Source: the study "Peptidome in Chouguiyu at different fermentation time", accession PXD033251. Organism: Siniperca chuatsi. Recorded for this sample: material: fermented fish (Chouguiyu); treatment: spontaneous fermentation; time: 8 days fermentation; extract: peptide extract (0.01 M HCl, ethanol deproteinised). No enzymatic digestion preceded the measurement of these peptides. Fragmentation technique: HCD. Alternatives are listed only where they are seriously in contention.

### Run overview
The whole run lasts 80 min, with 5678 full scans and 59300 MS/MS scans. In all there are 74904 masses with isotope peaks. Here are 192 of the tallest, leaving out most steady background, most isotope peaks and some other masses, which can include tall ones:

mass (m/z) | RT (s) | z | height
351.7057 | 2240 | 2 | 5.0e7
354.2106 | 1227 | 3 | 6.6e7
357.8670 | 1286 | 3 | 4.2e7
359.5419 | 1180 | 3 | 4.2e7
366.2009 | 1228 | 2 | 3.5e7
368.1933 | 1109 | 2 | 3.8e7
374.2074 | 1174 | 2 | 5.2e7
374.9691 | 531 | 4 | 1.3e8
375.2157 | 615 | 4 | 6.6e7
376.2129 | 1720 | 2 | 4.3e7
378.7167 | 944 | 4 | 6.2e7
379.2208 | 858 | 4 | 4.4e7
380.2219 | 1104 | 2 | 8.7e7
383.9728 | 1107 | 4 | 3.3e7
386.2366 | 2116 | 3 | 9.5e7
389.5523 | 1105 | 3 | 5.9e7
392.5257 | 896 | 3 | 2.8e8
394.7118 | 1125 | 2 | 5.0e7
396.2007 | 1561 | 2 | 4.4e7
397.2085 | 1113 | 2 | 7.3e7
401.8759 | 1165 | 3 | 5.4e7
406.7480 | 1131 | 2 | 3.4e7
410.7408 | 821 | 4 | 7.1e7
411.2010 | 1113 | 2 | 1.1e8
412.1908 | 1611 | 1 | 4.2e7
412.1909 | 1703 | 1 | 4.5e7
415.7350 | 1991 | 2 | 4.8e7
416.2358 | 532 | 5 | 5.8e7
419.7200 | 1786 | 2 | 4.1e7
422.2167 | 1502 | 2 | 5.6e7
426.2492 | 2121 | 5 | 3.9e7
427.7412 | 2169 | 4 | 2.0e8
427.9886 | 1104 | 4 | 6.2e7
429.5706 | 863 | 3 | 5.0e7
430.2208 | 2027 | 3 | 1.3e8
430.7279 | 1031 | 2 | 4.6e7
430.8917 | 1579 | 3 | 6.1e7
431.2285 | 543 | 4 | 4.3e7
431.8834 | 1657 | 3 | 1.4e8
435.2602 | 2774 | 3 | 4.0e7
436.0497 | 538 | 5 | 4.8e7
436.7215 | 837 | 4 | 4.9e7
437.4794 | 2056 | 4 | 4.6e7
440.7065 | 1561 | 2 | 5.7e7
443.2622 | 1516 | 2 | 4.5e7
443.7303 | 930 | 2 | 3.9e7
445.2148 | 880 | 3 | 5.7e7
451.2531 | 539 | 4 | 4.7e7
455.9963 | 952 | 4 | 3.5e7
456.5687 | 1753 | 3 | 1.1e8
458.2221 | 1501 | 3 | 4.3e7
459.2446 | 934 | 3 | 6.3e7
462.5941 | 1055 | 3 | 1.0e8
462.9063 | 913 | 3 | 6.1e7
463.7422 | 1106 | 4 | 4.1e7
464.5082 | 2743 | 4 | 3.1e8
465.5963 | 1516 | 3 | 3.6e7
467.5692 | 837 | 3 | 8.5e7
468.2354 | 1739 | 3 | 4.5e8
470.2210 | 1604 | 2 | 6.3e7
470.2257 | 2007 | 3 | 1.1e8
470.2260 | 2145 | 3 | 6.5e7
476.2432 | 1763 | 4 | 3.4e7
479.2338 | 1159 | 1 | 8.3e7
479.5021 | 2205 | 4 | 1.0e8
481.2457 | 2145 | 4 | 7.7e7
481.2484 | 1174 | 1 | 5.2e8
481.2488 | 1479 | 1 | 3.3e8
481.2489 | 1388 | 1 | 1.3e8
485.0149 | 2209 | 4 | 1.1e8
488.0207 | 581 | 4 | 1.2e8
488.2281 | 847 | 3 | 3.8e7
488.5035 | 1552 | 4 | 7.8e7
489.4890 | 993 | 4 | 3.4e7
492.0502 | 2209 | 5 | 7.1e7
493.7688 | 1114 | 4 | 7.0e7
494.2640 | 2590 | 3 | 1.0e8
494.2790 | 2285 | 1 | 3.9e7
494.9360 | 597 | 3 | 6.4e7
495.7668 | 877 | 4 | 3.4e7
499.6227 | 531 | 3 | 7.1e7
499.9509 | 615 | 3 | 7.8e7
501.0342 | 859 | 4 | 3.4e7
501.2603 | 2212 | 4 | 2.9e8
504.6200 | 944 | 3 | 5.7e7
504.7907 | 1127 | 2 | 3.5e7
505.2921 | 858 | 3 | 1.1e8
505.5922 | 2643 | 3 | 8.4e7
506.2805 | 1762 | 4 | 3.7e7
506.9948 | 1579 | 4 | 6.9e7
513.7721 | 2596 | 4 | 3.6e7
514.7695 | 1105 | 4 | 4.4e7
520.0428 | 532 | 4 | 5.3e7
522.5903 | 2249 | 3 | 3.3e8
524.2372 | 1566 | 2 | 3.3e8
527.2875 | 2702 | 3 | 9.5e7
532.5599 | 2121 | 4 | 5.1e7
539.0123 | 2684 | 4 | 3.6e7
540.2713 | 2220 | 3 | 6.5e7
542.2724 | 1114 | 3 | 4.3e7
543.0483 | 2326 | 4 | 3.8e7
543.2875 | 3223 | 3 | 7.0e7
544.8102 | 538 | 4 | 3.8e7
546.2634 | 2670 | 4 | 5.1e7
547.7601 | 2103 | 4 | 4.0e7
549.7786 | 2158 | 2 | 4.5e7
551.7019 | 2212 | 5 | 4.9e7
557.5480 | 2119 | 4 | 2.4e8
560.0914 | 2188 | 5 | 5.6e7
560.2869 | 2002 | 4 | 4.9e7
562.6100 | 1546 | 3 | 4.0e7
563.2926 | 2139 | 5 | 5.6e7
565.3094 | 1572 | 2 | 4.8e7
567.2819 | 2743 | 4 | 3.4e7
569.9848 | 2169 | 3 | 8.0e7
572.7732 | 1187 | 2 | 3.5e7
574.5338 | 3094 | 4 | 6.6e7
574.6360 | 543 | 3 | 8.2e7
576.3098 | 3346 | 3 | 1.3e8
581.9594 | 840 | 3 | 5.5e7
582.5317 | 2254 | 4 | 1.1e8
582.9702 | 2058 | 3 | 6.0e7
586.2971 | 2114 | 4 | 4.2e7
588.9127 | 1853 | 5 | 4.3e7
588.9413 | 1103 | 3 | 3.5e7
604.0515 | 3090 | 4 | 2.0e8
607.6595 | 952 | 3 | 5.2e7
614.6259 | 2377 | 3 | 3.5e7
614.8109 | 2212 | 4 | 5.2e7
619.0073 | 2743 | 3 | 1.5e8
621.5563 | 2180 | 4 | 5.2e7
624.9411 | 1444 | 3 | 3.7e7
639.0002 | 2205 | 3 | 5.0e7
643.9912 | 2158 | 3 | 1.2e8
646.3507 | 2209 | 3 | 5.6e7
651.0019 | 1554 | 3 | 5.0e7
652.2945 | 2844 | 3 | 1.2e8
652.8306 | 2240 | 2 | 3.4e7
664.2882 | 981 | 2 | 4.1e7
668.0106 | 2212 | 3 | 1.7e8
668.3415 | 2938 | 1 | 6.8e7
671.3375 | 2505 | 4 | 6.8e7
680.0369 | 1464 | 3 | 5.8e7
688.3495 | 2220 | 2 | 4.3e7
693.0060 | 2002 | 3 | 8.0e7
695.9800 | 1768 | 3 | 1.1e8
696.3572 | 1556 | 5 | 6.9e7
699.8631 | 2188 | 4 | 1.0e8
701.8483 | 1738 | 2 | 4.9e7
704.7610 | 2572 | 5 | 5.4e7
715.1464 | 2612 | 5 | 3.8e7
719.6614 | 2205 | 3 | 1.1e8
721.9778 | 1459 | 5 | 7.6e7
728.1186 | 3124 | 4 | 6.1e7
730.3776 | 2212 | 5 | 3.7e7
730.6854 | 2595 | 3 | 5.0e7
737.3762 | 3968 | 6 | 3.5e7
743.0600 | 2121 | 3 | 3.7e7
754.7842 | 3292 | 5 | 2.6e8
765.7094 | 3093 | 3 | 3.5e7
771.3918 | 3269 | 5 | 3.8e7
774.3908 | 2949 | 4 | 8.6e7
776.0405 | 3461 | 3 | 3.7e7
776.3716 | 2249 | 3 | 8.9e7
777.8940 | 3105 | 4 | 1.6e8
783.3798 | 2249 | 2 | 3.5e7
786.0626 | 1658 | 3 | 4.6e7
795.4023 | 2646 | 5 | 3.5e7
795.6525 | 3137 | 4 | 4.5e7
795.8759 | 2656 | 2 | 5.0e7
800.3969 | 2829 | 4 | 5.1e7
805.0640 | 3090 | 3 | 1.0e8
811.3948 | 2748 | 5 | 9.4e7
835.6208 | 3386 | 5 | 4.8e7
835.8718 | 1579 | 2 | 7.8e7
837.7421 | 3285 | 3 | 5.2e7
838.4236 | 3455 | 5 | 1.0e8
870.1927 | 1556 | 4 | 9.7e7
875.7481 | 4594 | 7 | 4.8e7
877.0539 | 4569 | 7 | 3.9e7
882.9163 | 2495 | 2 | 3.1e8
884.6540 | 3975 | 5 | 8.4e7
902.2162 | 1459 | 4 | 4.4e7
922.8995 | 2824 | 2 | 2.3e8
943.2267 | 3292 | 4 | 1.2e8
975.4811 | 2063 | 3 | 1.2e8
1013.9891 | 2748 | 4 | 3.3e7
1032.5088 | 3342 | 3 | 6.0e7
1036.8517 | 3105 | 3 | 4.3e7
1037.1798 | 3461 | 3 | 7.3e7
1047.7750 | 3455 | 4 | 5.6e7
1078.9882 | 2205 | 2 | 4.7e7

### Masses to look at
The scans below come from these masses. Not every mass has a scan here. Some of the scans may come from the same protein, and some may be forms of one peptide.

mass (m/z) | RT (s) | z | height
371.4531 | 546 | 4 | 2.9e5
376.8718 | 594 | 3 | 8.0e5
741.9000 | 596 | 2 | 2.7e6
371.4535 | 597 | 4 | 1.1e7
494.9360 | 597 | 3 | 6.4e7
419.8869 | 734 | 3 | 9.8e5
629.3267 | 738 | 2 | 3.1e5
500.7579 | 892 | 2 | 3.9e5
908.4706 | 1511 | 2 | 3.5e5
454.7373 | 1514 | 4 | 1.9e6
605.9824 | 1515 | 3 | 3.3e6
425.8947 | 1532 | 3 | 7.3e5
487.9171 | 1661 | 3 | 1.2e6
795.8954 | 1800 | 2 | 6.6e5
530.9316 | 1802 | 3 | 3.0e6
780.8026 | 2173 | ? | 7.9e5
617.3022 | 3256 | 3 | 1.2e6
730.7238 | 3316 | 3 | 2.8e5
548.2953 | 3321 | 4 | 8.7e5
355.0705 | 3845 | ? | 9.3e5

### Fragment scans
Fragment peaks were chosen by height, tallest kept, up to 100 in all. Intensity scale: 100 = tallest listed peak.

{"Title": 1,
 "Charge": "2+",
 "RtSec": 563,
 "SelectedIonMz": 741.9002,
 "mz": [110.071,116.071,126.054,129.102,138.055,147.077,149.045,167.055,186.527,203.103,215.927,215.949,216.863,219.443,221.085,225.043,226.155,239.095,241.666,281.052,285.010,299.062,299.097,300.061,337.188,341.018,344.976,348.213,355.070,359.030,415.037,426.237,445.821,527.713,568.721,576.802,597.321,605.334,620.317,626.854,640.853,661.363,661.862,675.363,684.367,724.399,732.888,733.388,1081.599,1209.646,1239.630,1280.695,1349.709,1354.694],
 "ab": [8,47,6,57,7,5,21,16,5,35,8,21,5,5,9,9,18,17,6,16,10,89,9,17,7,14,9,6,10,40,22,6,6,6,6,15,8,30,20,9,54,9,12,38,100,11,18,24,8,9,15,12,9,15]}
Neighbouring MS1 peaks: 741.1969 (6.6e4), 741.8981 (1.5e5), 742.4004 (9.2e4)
Annotation: b12++ (684.367), b11++ (640.853), y1 (116.071), b12-H2O++ (675.363), y2 (203.103), b10++ (605.334), precursor-NH3++ (733.388), y11-H2O++ (620.317), b2 (226.155), precursor-H2O++ (732.888), y11-H2O (1239.630), y12 (1354.694), b11 (1280.695), b10 (1209.646), b12-H2O (1349.709), b9 (1081.599), b3-H2O (337.188)
Peptide call: KPEKERIEAQASP 99%
From: Fast skeletal muscle myosin heavy chain isoform 3 (G0YU50, Siniperca chuatsi)

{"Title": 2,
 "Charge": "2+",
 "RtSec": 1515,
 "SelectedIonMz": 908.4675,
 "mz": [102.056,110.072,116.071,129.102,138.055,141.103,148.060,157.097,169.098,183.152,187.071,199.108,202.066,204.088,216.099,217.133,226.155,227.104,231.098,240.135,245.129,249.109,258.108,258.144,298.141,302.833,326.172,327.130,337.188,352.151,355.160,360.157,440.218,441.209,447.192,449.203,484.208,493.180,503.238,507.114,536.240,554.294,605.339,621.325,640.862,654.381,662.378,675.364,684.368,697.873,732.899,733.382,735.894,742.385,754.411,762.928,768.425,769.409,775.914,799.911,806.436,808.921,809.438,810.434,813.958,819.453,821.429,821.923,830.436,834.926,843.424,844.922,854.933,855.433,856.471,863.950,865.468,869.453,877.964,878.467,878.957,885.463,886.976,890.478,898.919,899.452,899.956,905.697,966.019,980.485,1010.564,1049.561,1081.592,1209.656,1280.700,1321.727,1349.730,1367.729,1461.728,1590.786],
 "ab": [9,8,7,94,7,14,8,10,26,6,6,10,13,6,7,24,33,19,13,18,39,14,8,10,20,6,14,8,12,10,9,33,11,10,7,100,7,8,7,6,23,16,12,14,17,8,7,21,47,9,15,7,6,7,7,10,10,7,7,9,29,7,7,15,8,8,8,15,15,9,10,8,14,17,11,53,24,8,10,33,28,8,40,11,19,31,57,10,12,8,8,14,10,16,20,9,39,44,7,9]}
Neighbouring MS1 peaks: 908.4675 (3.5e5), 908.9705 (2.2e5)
Against scan 1, the neutral mass is about 333.13 Da heavier. Shared peaks include scan 1's b2, b9, b10, b10++, b11, b11++ and b12++. Shifted by that mass: that scan's y1 to 449.203 (y4 here), y2 to 536.240 (y5 here).
Annotation: y4 (449.203), precursor-NH3++ (899.956), b15++ (863.950), b12++ (684.368), b12 (1367.729), int. PF (245.129), b12-H2O (1349.730), int. PFD (360.157), b2 (226.155), precursor-H2O++ (899.452), b14++ (806.436), int. PF-CO (217.133), y5 (536.240), b12-H2O++ (675.364), b11 (1280.700), int. PE (227.104), int. EK-H2O (240.135), b11++ (640.862), b15-NH3++ (855.433), b10 (1209.656), b13++ (732.899), b15-H2O++ (854.933), b3-H2O (337.188), b10++ (605.339), int. EK (258.144), b6 (768.425), int. PE-CO (199.108), y3 (352.151), b9 (1081.592), imm E (102.056), y14 (1590.786), b8 (1010.564), y13 (1461.728), y2-H2O (187.071)
Peptide call: KPEKERIEAQASPFDA 99%
From: Fast skeletal muscle myosin heavy chain isoform 3 (G0YU50, Siniperca chuatsi)

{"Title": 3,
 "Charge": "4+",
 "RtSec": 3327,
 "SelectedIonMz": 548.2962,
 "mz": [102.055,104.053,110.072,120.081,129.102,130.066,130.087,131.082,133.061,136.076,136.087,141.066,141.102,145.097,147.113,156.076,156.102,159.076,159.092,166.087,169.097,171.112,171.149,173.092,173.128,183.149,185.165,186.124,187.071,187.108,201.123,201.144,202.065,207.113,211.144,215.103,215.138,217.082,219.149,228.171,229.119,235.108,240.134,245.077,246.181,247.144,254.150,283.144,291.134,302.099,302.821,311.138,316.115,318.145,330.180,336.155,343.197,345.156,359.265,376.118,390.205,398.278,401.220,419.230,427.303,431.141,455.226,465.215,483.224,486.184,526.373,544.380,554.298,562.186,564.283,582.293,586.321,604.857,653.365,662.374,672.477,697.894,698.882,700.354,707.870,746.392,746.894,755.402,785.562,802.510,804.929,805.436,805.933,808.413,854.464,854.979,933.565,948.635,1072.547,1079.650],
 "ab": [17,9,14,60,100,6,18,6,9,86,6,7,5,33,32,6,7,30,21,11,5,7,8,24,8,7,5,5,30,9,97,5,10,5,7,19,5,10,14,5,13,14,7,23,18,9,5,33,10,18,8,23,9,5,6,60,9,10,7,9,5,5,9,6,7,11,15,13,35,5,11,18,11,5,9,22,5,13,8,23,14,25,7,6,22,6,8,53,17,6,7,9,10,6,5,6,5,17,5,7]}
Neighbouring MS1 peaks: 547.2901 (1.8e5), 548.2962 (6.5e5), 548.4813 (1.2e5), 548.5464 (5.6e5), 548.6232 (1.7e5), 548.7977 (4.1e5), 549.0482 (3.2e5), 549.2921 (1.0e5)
Annotation: y1-H2O (129.102), imm Y (136.076), imm F (120.081), b3 (336.155), y13++ (755.402), b4 (483.224), a2 (145.097), int. YF-CO (283.144), y1 (147.113), int. DA (187.071), int. DA-CO (159.076), y12++ (697.894), b2 (173.092), int. YF (311.138), int. DE (245.077), y11++ (662.374), b5 (582.293), int. VD (215.103), y2 (246.181), int. DAD (302.099), y1-NH3 (130.087), y5 (544.380), y8 (948.635), y7 (785.562), imm E (102.055), a4 (455.226), y6 (672.477), int. FV-CO (219.149), int. AY (235.108), b4-H2O (465.215), y10++ (604.857), int. DADE (431.141), a5 (554.298), y14++ M+2 (805.933), int. DE-CO (217.082), y14++ M+1 (805.436), int. FV (247.144), int. ADE (316.115), int. VD-CO (187.108), int. DEM (376.118), imm M (104.053), b5-H2O (564.283), y11-H2O++ (653.365), y13-NH3++ (746.894), y3 (359.265), int. LKGK (427.303), y14++ (804.929), y13-H2O++ (746.392), b3-H2O (318.145), int. GKLV (398.278), y15++ (854.464), y2-H2O (228.171), int. AY-CO (207.113), int. KG (186.124)
Peptide call: TAYFVVDADEMYLKGKLVK 99%
From: Fast skeletal muscle myosin heavy chain isoform 3 (G0YU50, Siniperca chuatsi)

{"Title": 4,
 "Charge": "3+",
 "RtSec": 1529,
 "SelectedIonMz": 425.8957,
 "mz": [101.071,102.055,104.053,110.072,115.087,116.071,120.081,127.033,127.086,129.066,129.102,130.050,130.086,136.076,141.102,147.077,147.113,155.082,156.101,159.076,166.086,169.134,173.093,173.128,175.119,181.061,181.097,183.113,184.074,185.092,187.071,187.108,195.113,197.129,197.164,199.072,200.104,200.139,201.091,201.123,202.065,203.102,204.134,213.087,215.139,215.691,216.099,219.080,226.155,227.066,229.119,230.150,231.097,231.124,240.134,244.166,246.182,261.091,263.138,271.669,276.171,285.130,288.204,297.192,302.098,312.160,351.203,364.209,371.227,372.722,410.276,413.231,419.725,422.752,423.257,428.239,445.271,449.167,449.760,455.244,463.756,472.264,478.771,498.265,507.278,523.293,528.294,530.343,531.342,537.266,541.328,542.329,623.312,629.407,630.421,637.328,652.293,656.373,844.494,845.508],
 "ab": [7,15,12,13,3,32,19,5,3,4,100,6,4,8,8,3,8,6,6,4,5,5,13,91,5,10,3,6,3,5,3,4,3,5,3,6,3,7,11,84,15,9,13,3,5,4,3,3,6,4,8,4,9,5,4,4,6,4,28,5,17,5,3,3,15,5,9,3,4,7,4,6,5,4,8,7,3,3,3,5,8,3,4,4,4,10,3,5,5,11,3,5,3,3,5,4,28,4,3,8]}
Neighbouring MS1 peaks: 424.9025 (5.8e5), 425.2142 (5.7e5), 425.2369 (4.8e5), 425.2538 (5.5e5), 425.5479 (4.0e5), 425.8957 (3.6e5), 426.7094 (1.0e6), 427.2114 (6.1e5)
Annotation: y2 (263.138), imm F (120.081), imm E (102.055), b8++ (463.756), imm Q (101.071), b7++ (428.239), y1 (166.086), b7-NH3++ (419.725), b8-NH3++ (455.244), b2-H2O (240.134), b5 (656.373), b9-H2O++ (498.265), a2 (230.150), b9++ (507.278), b6++ (364.209)
Peptide call: KERIEAQASPF 90%
From: Fast skeletal muscle myosin heavy chain isoform 3 (G0YU50, Siniperca chuatsi)

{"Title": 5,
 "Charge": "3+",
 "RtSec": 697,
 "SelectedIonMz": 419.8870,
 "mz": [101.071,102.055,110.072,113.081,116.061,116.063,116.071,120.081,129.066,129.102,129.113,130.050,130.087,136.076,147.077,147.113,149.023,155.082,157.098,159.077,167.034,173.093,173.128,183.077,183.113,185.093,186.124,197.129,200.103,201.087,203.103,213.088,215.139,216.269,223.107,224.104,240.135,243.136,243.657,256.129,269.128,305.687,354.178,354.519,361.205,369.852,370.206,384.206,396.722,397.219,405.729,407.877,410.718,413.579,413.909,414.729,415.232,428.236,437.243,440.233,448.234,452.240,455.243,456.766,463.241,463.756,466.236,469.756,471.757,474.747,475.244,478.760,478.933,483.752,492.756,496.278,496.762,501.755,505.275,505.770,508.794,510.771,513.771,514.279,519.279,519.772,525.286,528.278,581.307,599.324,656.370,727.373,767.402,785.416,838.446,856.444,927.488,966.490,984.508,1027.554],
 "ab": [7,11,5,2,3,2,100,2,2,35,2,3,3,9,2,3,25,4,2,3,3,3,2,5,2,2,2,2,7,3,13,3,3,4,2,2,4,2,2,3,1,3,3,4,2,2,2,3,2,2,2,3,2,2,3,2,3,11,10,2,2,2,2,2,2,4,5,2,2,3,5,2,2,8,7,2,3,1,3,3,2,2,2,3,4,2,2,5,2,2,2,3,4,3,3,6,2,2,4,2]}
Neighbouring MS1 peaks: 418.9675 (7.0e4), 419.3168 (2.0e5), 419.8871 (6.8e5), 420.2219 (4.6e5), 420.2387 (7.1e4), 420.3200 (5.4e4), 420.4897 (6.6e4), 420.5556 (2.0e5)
Against scan 1, this peptide measures about 225.15 Da lighter. The peaks in common include scan 1's y1 and y2. Shifted by that mass, divided by the ion's charge: scan 1's b9 to 856.444 (b7 here), b10 to 984.508 (b8 here), b10++ to 492.756 (b8++ here), b11++ to 528.278 (b9++ here).
Annotation: y1 (116.071), y2 (203.103), a1 (102.055), b8-H2O++ (483.752), b8++ (492.756), imm Q (101.071), b7 (856.444), b9++ (528.278), b2-H2O (240.135), b6-H2O (767.402), b9-H2O++ (519.279), b8 (984.508), b6 (785.416), b6-H2O++ (384.206), b7-H2O (838.446), y3-H2O (256.129), b9-NH3++ (519.772), b4-H2O (525.286), b8-H2O (966.490), y2-H2O (185.093), imm R (129.113), b5 (656.370)
Peptide call: EKERIEAQASP 99%
From: Fast skeletal muscle myosin heavy chain isoform 3 (G0YU50, Siniperca chuatsi)

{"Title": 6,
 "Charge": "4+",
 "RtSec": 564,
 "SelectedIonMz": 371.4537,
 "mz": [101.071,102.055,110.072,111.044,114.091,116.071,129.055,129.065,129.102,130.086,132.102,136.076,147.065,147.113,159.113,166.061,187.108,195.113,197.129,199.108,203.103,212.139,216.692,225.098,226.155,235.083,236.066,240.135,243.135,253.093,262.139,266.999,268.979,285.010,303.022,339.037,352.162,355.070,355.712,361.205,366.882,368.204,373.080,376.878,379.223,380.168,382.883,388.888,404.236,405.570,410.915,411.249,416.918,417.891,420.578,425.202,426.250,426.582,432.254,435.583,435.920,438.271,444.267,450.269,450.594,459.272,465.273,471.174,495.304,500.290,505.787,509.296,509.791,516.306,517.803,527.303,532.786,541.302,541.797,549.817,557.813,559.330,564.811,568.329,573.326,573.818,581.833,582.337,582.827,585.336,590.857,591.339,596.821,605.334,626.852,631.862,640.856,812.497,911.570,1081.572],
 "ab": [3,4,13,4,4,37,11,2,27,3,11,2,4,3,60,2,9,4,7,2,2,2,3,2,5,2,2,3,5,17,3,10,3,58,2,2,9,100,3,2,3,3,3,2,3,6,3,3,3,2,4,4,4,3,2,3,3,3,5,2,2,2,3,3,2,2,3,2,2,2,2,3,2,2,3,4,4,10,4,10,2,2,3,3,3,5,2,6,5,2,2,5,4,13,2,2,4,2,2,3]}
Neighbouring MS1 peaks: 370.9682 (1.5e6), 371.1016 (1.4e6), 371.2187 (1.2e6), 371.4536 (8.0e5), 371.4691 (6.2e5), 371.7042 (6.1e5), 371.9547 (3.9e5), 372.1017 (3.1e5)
Same neutral mass as scan 1, at another charge and at about the same time. Shared peaks include scan 1's b2, b10++, b11++, y1 and y2.
Annotation: y1 (116.071), b10++ (605.334), b9++ (541.302), b2 (226.155), b7-H2O++ (432.254), imm E (102.055), b10-NH3++ (596.821), b11++ (640.856), b9-NH3++ (532.786), imm Q (101.071), y10++ (564.811), b8++ (505.787), y10+++ (376.878), y2 (203.103), b9+++ (361.205)
Peptide call: KPEKERIEAQASP 90%
From: Fast skeletal muscle myosin heavy chain isoform 3 (G0YU50, Siniperca chuatsi)

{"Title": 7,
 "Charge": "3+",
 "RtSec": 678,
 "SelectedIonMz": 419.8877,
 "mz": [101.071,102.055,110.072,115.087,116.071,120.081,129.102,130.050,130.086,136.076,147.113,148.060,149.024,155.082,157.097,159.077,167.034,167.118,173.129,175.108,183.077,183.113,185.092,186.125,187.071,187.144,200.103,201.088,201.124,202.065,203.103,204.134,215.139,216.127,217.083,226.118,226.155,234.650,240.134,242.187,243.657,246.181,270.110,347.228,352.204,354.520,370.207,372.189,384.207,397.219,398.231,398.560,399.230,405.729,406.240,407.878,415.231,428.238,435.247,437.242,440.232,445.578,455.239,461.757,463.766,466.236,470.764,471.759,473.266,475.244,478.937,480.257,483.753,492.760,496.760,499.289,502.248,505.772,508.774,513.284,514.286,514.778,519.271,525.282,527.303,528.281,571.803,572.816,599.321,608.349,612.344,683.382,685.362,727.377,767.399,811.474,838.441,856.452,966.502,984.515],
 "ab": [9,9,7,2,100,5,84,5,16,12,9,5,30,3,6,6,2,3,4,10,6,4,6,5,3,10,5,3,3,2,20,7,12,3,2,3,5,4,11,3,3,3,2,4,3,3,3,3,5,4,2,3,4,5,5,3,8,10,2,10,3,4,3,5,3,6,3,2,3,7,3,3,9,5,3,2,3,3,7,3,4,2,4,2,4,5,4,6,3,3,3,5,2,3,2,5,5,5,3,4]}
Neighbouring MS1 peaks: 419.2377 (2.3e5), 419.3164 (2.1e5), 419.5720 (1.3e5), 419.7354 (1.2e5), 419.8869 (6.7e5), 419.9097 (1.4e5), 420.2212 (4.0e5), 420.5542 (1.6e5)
Same precursor as scan 5 and at about the same time. Shared peaks include that scan's b7, b8, b8++, b9++, y1 and y2.
Annotation: y1 (116.071), y2 (203.103), b2-H2O (240.134), imm Q (101.071), a1 (102.055), b8-H2O++ (483.753), y2-H2O (185.092), b7-H2O (838.441), b8++ (492.760), b7 (856.452), b9++ (528.281), b6-H2O++ (384.207), b9-H2O++ (519.271), b8 (984.515), b8-H2O (966.502), b4-H2O (525.282), b6-H2O (767.399)
Peptide call: EKERIEAQASP 90%
From: Fast skeletal muscle myosin heavy chain isoform 3 (G0YU50, Siniperca chuatsi)

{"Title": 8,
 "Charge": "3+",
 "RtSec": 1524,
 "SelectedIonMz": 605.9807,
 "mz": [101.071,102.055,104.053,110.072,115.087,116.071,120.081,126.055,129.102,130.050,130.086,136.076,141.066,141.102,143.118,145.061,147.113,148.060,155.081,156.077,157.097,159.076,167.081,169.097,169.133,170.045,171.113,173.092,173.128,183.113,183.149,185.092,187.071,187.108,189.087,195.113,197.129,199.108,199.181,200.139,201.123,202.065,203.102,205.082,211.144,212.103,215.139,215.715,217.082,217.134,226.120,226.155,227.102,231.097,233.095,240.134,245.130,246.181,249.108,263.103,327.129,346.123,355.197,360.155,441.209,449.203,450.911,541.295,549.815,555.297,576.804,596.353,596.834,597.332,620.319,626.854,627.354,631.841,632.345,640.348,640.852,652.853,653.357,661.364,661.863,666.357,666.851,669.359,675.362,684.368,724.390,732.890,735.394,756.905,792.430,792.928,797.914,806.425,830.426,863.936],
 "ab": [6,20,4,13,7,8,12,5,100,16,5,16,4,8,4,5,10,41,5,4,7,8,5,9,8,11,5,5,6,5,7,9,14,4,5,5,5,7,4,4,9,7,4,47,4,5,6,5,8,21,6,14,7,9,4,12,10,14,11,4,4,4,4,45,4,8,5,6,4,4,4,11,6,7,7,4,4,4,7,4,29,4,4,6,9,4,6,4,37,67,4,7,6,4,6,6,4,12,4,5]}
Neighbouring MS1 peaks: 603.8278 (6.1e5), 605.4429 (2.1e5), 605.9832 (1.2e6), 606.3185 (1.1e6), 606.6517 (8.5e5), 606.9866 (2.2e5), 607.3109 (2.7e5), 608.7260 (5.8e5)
Same neutral mass as scan 2, in a different charge state and at about the same time. The peaks in common include that scan's b2, b11++, b12++, b13++, b14++, b15++ and y4.
Annotation: b12++ (684.368), y2 (205.082), int. PFD (360.155), b12-H2O++ (675.362), b11++ (640.852), imm E (102.055), y2-H2O (187.071), b2 (226.155), imm F (120.081), b14++ (806.425), b3-H2O++ (169.097), y4 (449.203), b13++ (732.890), imm Q (101.071), b15++ (863.936), b3 (355.197), b11-H2O++ (631.841), b14-NH3++ (797.914)
Peptide call: KPEKERIEAQASPFDA 99%
From: Fast skeletal muscle myosin heavy chain isoform 3 (G0YU50, Siniperca chuatsi)

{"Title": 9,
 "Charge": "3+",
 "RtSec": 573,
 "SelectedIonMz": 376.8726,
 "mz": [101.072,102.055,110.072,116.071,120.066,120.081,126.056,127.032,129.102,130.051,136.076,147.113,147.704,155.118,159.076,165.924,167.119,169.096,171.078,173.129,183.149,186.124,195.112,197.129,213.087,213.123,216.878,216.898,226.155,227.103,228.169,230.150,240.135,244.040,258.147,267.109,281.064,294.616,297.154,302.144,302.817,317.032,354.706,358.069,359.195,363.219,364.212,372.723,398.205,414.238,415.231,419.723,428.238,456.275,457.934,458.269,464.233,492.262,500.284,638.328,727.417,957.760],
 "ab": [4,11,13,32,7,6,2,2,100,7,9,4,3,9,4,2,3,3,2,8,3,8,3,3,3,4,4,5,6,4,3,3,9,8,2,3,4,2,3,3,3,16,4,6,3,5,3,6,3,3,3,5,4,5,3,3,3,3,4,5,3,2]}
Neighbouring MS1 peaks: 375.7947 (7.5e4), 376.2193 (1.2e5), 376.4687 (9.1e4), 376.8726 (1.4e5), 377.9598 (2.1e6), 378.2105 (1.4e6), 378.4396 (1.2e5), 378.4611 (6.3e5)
Compared with scan 5, this peptide measures about 129.04 Da lighter. Shared peaks include that scan's y1. Moved by the same mass, divided by the ion's charge: scan 5's b7 to 727.417 (b6 here), b8++ to 428.238 (b7++ here).
Annotation: y1 (116.071), imm E (102.055), b2-H2O (240.135), b7-NH3++ (419.723), imm Q (101.072), b7++ (428.238), b6 (727.417), b6++ (364.212), b3 (414.238), a2 (230.150), b2 (258.147)
Peptide call: KERIEAQASP 90%
From: Fast skeletal muscle myosin heavy chain isoform 3 (G0YU50, Siniperca chuatsi)

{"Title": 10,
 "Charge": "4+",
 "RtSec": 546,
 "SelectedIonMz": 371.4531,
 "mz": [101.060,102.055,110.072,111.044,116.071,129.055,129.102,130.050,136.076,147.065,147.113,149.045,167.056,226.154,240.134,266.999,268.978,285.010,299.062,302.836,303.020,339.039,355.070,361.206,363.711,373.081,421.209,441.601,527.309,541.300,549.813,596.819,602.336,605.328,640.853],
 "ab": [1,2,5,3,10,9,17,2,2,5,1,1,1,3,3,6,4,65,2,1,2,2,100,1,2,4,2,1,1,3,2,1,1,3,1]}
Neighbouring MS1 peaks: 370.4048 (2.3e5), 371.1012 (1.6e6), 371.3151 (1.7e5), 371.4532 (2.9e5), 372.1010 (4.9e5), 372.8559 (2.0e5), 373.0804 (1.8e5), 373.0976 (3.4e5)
The same precursor as scan 6 and at about the same time. Recurring here: scan 6's b2, b9++, b9+++, b10++, b11++ and y1.
Annotation: y1 (116.071), b2 (226.154), b10++ (605.328), b9++ (541.300), imm E (102.055), b9+++ (361.206), b10-NH3++ (596.819), b11++ (640.853)
Peptide call: KPEKERIEAQASP 90%
From: Fast skeletal muscle myosin heavy chain isoform 3 (G0YU50, Siniperca chuatsi)

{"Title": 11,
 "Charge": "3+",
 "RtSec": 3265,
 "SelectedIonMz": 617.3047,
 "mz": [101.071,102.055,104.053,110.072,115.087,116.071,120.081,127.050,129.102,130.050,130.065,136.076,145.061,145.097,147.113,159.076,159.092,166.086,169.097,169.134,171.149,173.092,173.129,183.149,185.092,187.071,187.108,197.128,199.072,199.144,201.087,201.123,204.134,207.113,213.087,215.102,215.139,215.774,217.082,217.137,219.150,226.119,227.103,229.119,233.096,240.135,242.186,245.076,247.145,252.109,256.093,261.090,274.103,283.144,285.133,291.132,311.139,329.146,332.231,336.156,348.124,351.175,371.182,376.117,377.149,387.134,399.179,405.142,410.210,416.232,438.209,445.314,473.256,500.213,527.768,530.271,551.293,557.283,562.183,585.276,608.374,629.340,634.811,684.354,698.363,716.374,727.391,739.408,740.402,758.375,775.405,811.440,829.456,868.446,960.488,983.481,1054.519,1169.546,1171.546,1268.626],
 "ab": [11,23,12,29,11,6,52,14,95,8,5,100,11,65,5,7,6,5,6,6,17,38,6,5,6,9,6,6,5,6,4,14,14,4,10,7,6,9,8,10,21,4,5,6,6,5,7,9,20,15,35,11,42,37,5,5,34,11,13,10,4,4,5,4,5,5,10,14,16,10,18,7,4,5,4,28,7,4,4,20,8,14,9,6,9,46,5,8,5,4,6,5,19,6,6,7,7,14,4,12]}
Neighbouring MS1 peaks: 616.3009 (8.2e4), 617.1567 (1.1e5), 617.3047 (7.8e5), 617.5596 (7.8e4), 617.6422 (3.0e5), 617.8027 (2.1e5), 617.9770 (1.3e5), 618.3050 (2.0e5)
Relative to scan 3, this peptide measures about 340.26 Da lighter. Shared peaks include that scan's b2, b3 and y1. Shifted by that mass, divided by the ion's charge: that scan's y8 to 608.374 (y5 here), y12++ to 527.768 (y9++ here), y13++ to 585.276 (y10++ here), y14++ to 634.811 (y11++ here).
Annotation: imm Y (136.076), y1-H2O (129.102), a2 (145.097), imm F (120.081), b2 (173.092), imm E (102.055), y10++ (585.276), y10 (1169.546), y2 (204.134), y3 (332.231), imm M (104.053), y11 (1268.626), b3 (336.156), y11++ (634.811), y6 (739.408), y5 (608.374), y8 (983.481), y9 (1054.519), y4 (445.314), y12++ (684.354), y7 (868.446), y2-NH3 (187.108), y1 (147.113), y9++ (527.768), int. DEM (376.117)
Peptide call: TAYFVVDADEMYLKGK 99%
From: Fast skeletal muscle myosin heavy chain isoform 3 (G0YU50, Siniperca chuatsi)

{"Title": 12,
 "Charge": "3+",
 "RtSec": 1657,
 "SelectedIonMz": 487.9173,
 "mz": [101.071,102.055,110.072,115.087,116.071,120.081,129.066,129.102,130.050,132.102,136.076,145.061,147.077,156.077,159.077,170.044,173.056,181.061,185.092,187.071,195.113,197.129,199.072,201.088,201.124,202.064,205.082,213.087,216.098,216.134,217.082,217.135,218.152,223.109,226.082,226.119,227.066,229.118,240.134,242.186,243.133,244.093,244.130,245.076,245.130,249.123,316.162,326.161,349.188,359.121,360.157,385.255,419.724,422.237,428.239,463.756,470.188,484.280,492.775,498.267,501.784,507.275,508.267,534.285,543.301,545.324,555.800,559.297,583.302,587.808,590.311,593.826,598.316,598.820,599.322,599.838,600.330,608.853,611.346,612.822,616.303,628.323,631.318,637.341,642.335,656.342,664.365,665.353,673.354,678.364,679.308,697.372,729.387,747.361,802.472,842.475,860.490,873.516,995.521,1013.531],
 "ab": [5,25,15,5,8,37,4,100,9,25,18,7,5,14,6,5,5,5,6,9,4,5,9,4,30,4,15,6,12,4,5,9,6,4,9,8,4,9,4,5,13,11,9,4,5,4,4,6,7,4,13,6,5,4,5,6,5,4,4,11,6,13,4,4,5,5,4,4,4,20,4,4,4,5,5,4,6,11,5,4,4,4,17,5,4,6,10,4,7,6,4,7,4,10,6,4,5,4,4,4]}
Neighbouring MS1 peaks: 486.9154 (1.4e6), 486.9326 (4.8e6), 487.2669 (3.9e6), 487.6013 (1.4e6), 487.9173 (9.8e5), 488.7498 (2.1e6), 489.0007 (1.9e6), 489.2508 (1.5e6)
Compared with scan 4, the neutral mass is about 186.06 Da heavier. The peaks in common include scan 4's b7++, b8++ and b9++.
Annotation: imm F (120.081), imm E (102.055), y2 (205.082), b9++ (507.275), b9-H2O++ (498.267), y2-H2O (187.071), b8++ (463.756), imm Q (101.071), b7-NH3++ (419.724), b7++ (428.239), b9 (1013.531), b10++ (555.800), b9-H2O (995.521), b2-H2O (240.134)
Peptide call: KERIEAQASPFDA 90%
From: Fast skeletal muscle myosin heavy chain isoform 3 (G0YU50, Siniperca chuatsi)

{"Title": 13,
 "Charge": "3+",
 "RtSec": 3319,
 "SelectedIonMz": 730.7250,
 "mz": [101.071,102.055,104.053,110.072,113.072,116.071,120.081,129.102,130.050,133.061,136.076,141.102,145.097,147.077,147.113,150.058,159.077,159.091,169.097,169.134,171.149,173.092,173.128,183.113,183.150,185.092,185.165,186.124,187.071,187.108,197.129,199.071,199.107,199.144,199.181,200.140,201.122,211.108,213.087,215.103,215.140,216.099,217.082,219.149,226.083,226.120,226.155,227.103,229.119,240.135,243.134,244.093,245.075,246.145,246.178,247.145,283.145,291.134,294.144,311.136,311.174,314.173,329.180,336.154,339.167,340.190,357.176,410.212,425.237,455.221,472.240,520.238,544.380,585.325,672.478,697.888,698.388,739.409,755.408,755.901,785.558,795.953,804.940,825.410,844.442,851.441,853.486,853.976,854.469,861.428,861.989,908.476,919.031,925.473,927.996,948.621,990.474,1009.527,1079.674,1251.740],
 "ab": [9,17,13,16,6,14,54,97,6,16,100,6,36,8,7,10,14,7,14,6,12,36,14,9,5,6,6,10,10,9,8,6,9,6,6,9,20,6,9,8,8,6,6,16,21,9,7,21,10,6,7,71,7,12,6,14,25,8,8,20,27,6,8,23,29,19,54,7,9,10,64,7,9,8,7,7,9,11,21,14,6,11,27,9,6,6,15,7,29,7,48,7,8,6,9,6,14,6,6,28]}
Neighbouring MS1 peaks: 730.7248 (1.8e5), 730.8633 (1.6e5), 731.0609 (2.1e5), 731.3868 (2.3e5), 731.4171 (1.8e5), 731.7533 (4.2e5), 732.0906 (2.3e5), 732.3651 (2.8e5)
The same neutral mass as scan 3, at another charge and at about the same time. The peaks in common include scan 3's y5, y6, y7, y8, y12++, y13++, y14++ and y15++.
Annotation: imm Y (136.076), y1-H2O (129.102), imm F (120.081), a2 (145.097), b2 (173.092), y15++ (854.469), y14++ (804.940), b3 (336.154), y13++ (755.408), imm E (102.055), imm M (104.053), y16++ (927.996), y12++ M+1 (698.388), y5 (544.380), y12++ (697.888), y1 (147.113), y6 (672.478), y8 (948.621), y17++ (1009.527), y2 (246.178), int. VVD (314.173), y7 (785.558), y9 (1079.674)
Peptide call: TAYFVVDADEMYLKGKLVK 99%
From: Fast skeletal muscle myosin heavy chain isoform 3 (G0YU50, Siniperca chuatsi)

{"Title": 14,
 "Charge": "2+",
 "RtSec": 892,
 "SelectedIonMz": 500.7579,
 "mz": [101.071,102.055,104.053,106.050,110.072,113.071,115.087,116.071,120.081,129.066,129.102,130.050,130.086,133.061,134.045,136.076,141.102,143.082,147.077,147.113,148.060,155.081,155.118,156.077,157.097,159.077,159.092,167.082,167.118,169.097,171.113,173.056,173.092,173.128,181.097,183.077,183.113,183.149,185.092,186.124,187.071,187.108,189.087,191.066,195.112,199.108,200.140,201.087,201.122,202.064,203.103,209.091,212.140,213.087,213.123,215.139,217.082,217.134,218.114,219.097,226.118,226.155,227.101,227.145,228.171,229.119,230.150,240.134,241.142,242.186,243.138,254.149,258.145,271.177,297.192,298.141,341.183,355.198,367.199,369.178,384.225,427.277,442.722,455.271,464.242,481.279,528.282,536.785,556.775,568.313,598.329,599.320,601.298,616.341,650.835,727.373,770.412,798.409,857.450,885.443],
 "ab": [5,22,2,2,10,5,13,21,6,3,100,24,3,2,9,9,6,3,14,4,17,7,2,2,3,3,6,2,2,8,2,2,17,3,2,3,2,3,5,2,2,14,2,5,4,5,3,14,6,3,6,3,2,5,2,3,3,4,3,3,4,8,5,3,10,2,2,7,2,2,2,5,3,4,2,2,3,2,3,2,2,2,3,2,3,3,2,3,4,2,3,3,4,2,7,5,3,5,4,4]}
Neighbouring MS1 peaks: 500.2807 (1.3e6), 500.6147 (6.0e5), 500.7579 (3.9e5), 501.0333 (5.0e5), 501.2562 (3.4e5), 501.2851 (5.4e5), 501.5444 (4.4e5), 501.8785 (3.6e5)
Compared with scan 5, this peptide measures about 257.14 Da lighter. Recurring here: scan 5's y1 and y2. Shifted by that mass: scan 5's b6 to 528.282 (b4 here), b7 to 599.320 (b5 here), b8 to 727.373 (b6 here).
Annotation: a1 (102.055), y1 (116.071), y2 (203.103), b6 (727.373), imm Q (101.071), y2-H2O (185.092), b7 (798.409), a8 (857.450), b8 (885.443), a7 (770.412), b5 (599.320), b4 (528.282)
Peptide call: ERIEAQASP 65%
From: Fast skeletal muscle myosin heavy chain isoform 3 (G0YU50, Siniperca chuatsi), if the peptide is right

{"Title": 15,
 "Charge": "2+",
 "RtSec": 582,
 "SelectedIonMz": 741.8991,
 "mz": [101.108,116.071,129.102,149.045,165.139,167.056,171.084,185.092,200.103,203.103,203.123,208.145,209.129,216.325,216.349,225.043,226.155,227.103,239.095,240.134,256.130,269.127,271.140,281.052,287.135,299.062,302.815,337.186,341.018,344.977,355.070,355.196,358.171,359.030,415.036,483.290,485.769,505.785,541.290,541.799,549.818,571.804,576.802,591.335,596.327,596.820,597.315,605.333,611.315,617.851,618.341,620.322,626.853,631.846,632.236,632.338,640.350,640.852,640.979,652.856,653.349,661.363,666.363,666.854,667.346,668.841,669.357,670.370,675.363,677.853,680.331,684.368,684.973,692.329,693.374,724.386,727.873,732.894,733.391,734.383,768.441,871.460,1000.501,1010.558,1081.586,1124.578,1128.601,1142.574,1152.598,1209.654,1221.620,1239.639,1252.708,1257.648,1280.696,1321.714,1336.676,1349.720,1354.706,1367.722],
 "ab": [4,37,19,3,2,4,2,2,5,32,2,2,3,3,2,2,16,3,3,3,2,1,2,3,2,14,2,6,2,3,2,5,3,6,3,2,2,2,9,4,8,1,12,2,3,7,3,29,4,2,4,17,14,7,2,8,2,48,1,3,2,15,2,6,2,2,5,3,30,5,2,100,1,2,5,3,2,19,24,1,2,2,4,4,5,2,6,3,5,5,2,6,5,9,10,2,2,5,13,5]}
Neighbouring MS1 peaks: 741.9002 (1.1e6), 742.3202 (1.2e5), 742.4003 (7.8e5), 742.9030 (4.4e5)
The same neutral mass as scan 10, at another charge. Shared peaks include scan 10's b2, b10++, b11++ and y1.
Annotation: b12++ (684.368), b11++ (640.852), y1 (116.071), y2 (203.103), b12-H2O++ (675.363), b10++ (605.333), precursor-NH3++ (733.391), precursor-H2O++ (732.894), y11-H2O++ (620.322), b2 (226.155), y12 (1354.706), b11 (1280.696), y11 (1257.648), b11-NH3++ (632.338), b11-H2O++ (631.846), b10-NH3++ (596.820), b3-H2O (337.186), y11-H2O (1239.639), y10 (1128.601), b3 (355.196), a11 (1252.708), b12-H2O (1349.720), b9 (1081.586), y12++ (677.853), b12 (1367.722), b10 (1209.654), int. AQ (200.103), b8 (1010.558), y9 (1000.501), a1 (101.108), int. PE (227.103), b2-NH3 (209.129), int. AQAS (358.171), b10-H2O++ (596.327), y8 (871.460), y2-H2O (185.092), y3-H2O (256.130), b8++ (505.785), y12-H2O++ (668.841), int. QAS (287.135), b6 (768.441), y12-H2O (1336.676), b2-H2O (208.145), int. AQA (271.140), b4 (483.290), int. QAS-H2O (269.127)
Peptide call: KPEKERIEAQASP 99%
From: Fast skeletal muscle myosin heavy chain isoform 3 (G0YU50, Siniperca chuatsi)

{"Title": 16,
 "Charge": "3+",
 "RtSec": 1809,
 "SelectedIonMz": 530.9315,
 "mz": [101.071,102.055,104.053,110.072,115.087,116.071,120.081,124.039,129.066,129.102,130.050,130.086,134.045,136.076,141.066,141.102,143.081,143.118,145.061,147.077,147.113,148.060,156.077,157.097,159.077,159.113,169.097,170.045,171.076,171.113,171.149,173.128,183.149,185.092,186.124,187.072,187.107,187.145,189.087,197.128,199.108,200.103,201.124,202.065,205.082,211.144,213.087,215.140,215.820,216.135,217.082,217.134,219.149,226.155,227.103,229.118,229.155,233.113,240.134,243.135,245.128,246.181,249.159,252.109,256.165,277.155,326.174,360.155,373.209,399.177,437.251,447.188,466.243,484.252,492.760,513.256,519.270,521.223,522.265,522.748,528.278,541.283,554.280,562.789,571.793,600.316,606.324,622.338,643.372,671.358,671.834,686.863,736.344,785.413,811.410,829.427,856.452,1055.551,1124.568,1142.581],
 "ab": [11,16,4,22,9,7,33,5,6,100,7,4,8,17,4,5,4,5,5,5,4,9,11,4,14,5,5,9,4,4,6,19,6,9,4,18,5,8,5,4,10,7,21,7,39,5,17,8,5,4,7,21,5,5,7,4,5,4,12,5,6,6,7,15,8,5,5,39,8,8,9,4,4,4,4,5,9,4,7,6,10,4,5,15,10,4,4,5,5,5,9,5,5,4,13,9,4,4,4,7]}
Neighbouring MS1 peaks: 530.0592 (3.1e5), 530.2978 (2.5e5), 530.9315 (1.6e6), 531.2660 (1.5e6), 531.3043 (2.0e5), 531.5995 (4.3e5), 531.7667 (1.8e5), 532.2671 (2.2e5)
Relative to scan 12, the neutral mass is about 129.04 Da heavier. The peaks in common include that scan's y2. Shifted by that mass, divided by the ion's charge: that scan's b7++ to 492.760 (b8++ here), b8++ to 528.278 (b9++ here), b9 to 1142.581 (b10 here), b9++ to 571.793 (b10++ here).
Annotation: int. PFD (360.155), y2 (205.082), imm F (120.081), y2-H2O (187.072), a1 (102.055), b10-H2O++ (562.789), b2-H2O (240.134), imm Q (101.071), b9++ (528.278), b10++ (571.793), b3-H2O++ (185.092), b9-H2O++ (519.270), b10 (1142.581), b8++ (492.760), b7 (856.452), int. SPFD (447.188), b6 (785.413), b10-H2O (1124.568), b9 (1055.551)
Peptide call: EKERIEAQASPFDA 90%
From: Fast skeletal muscle myosin heavy chain isoform 3 (G0YU50, Siniperca chuatsi)

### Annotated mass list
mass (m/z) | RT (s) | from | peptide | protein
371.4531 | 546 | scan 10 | KPEKERIEAQASP | Fast skeletal muscle myosin heavy chain isoform 3 (G0YU50)
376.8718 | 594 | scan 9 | KERIEAQASP | Fast skeletal muscle myosin heavy chain isoform 3 (G0YU50)
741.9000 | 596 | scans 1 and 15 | KPEKERIEAQASP | Fast skeletal muscle myosin heavy chain isoform 3 (G0YU50)
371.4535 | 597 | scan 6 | KPEKERIEAQASP | Fast skeletal muscle myosin heavy chain isoform 3 (G0YU50)
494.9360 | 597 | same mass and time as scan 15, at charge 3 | KPEKERIEAQASP | Fast skeletal muscle myosin heavy chain isoform 3 (G0YU50)
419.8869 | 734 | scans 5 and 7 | EKERIEAQASP | Fast skeletal muscle myosin heavy chain isoform 3 (G0YU50)
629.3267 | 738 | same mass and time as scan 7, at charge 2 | EKERIEAQASP | Fast skeletal muscle myosin heavy chain isoform 3 (G0YU50)
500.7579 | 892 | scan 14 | ERIEAQASP (uncertain) | Fast skeletal muscle myosin heavy chain isoform 3 (G0YU50), if the peptide is right
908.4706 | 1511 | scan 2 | KPEKERIEAQASPFDA | Fast skeletal muscle myosin heavy chain isoform 3 (G0YU50)
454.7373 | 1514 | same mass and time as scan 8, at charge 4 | KPEKERIEAQASPFDA | Fast skeletal muscle myosin heavy chain isoform 3 (G0YU50)
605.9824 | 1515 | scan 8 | KPEKERIEAQASPFDA | Fast skeletal muscle myosin heavy chain isoform 3 (G0YU50)
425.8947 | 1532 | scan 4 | KERIEAQASPF | Fast skeletal muscle myosin heavy chain isoform 3 (G0YU50)
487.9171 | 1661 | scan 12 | KERIEAQASPFDA | Fast skeletal muscle myosin heavy chain isoform 3 (G0YU50)
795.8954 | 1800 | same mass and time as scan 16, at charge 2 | EKERIEAQASPFDA | Fast skeletal muscle myosin heavy chain isoform 3 (G0YU50)
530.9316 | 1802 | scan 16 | EKERIEAQASPFDA | Fast skeletal muscle myosin heavy chain isoform 3 (G0YU50)
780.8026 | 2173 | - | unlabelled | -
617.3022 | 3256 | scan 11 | TAYFVVDADEMYLKGK | Fast skeletal muscle myosin heavy chain isoform 3 (G0YU50)
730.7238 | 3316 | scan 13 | TAYFVVDADEMYLKGKLVK | Fast skeletal muscle myosin heavy chain isoform 3 (G0YU50)
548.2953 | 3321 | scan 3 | TAYFVVDADEMYLKGKLVK | Fast skeletal muscle myosin heavy chain isoform 3 (G0YU50)
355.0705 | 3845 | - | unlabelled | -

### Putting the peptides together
- Scans 1, 2, 3, 4, 5, 6, 7, 8, 9, 10, 11, 12, 13, 15 and 16: 9 peptides of Fast skeletal muscle myosin heavy chain isoform 3 (G0YU50, Siniperca chuatsi). These scans cover residues 19-34 and 36-54 of its 1937 residues. Scan 14 may belong here too.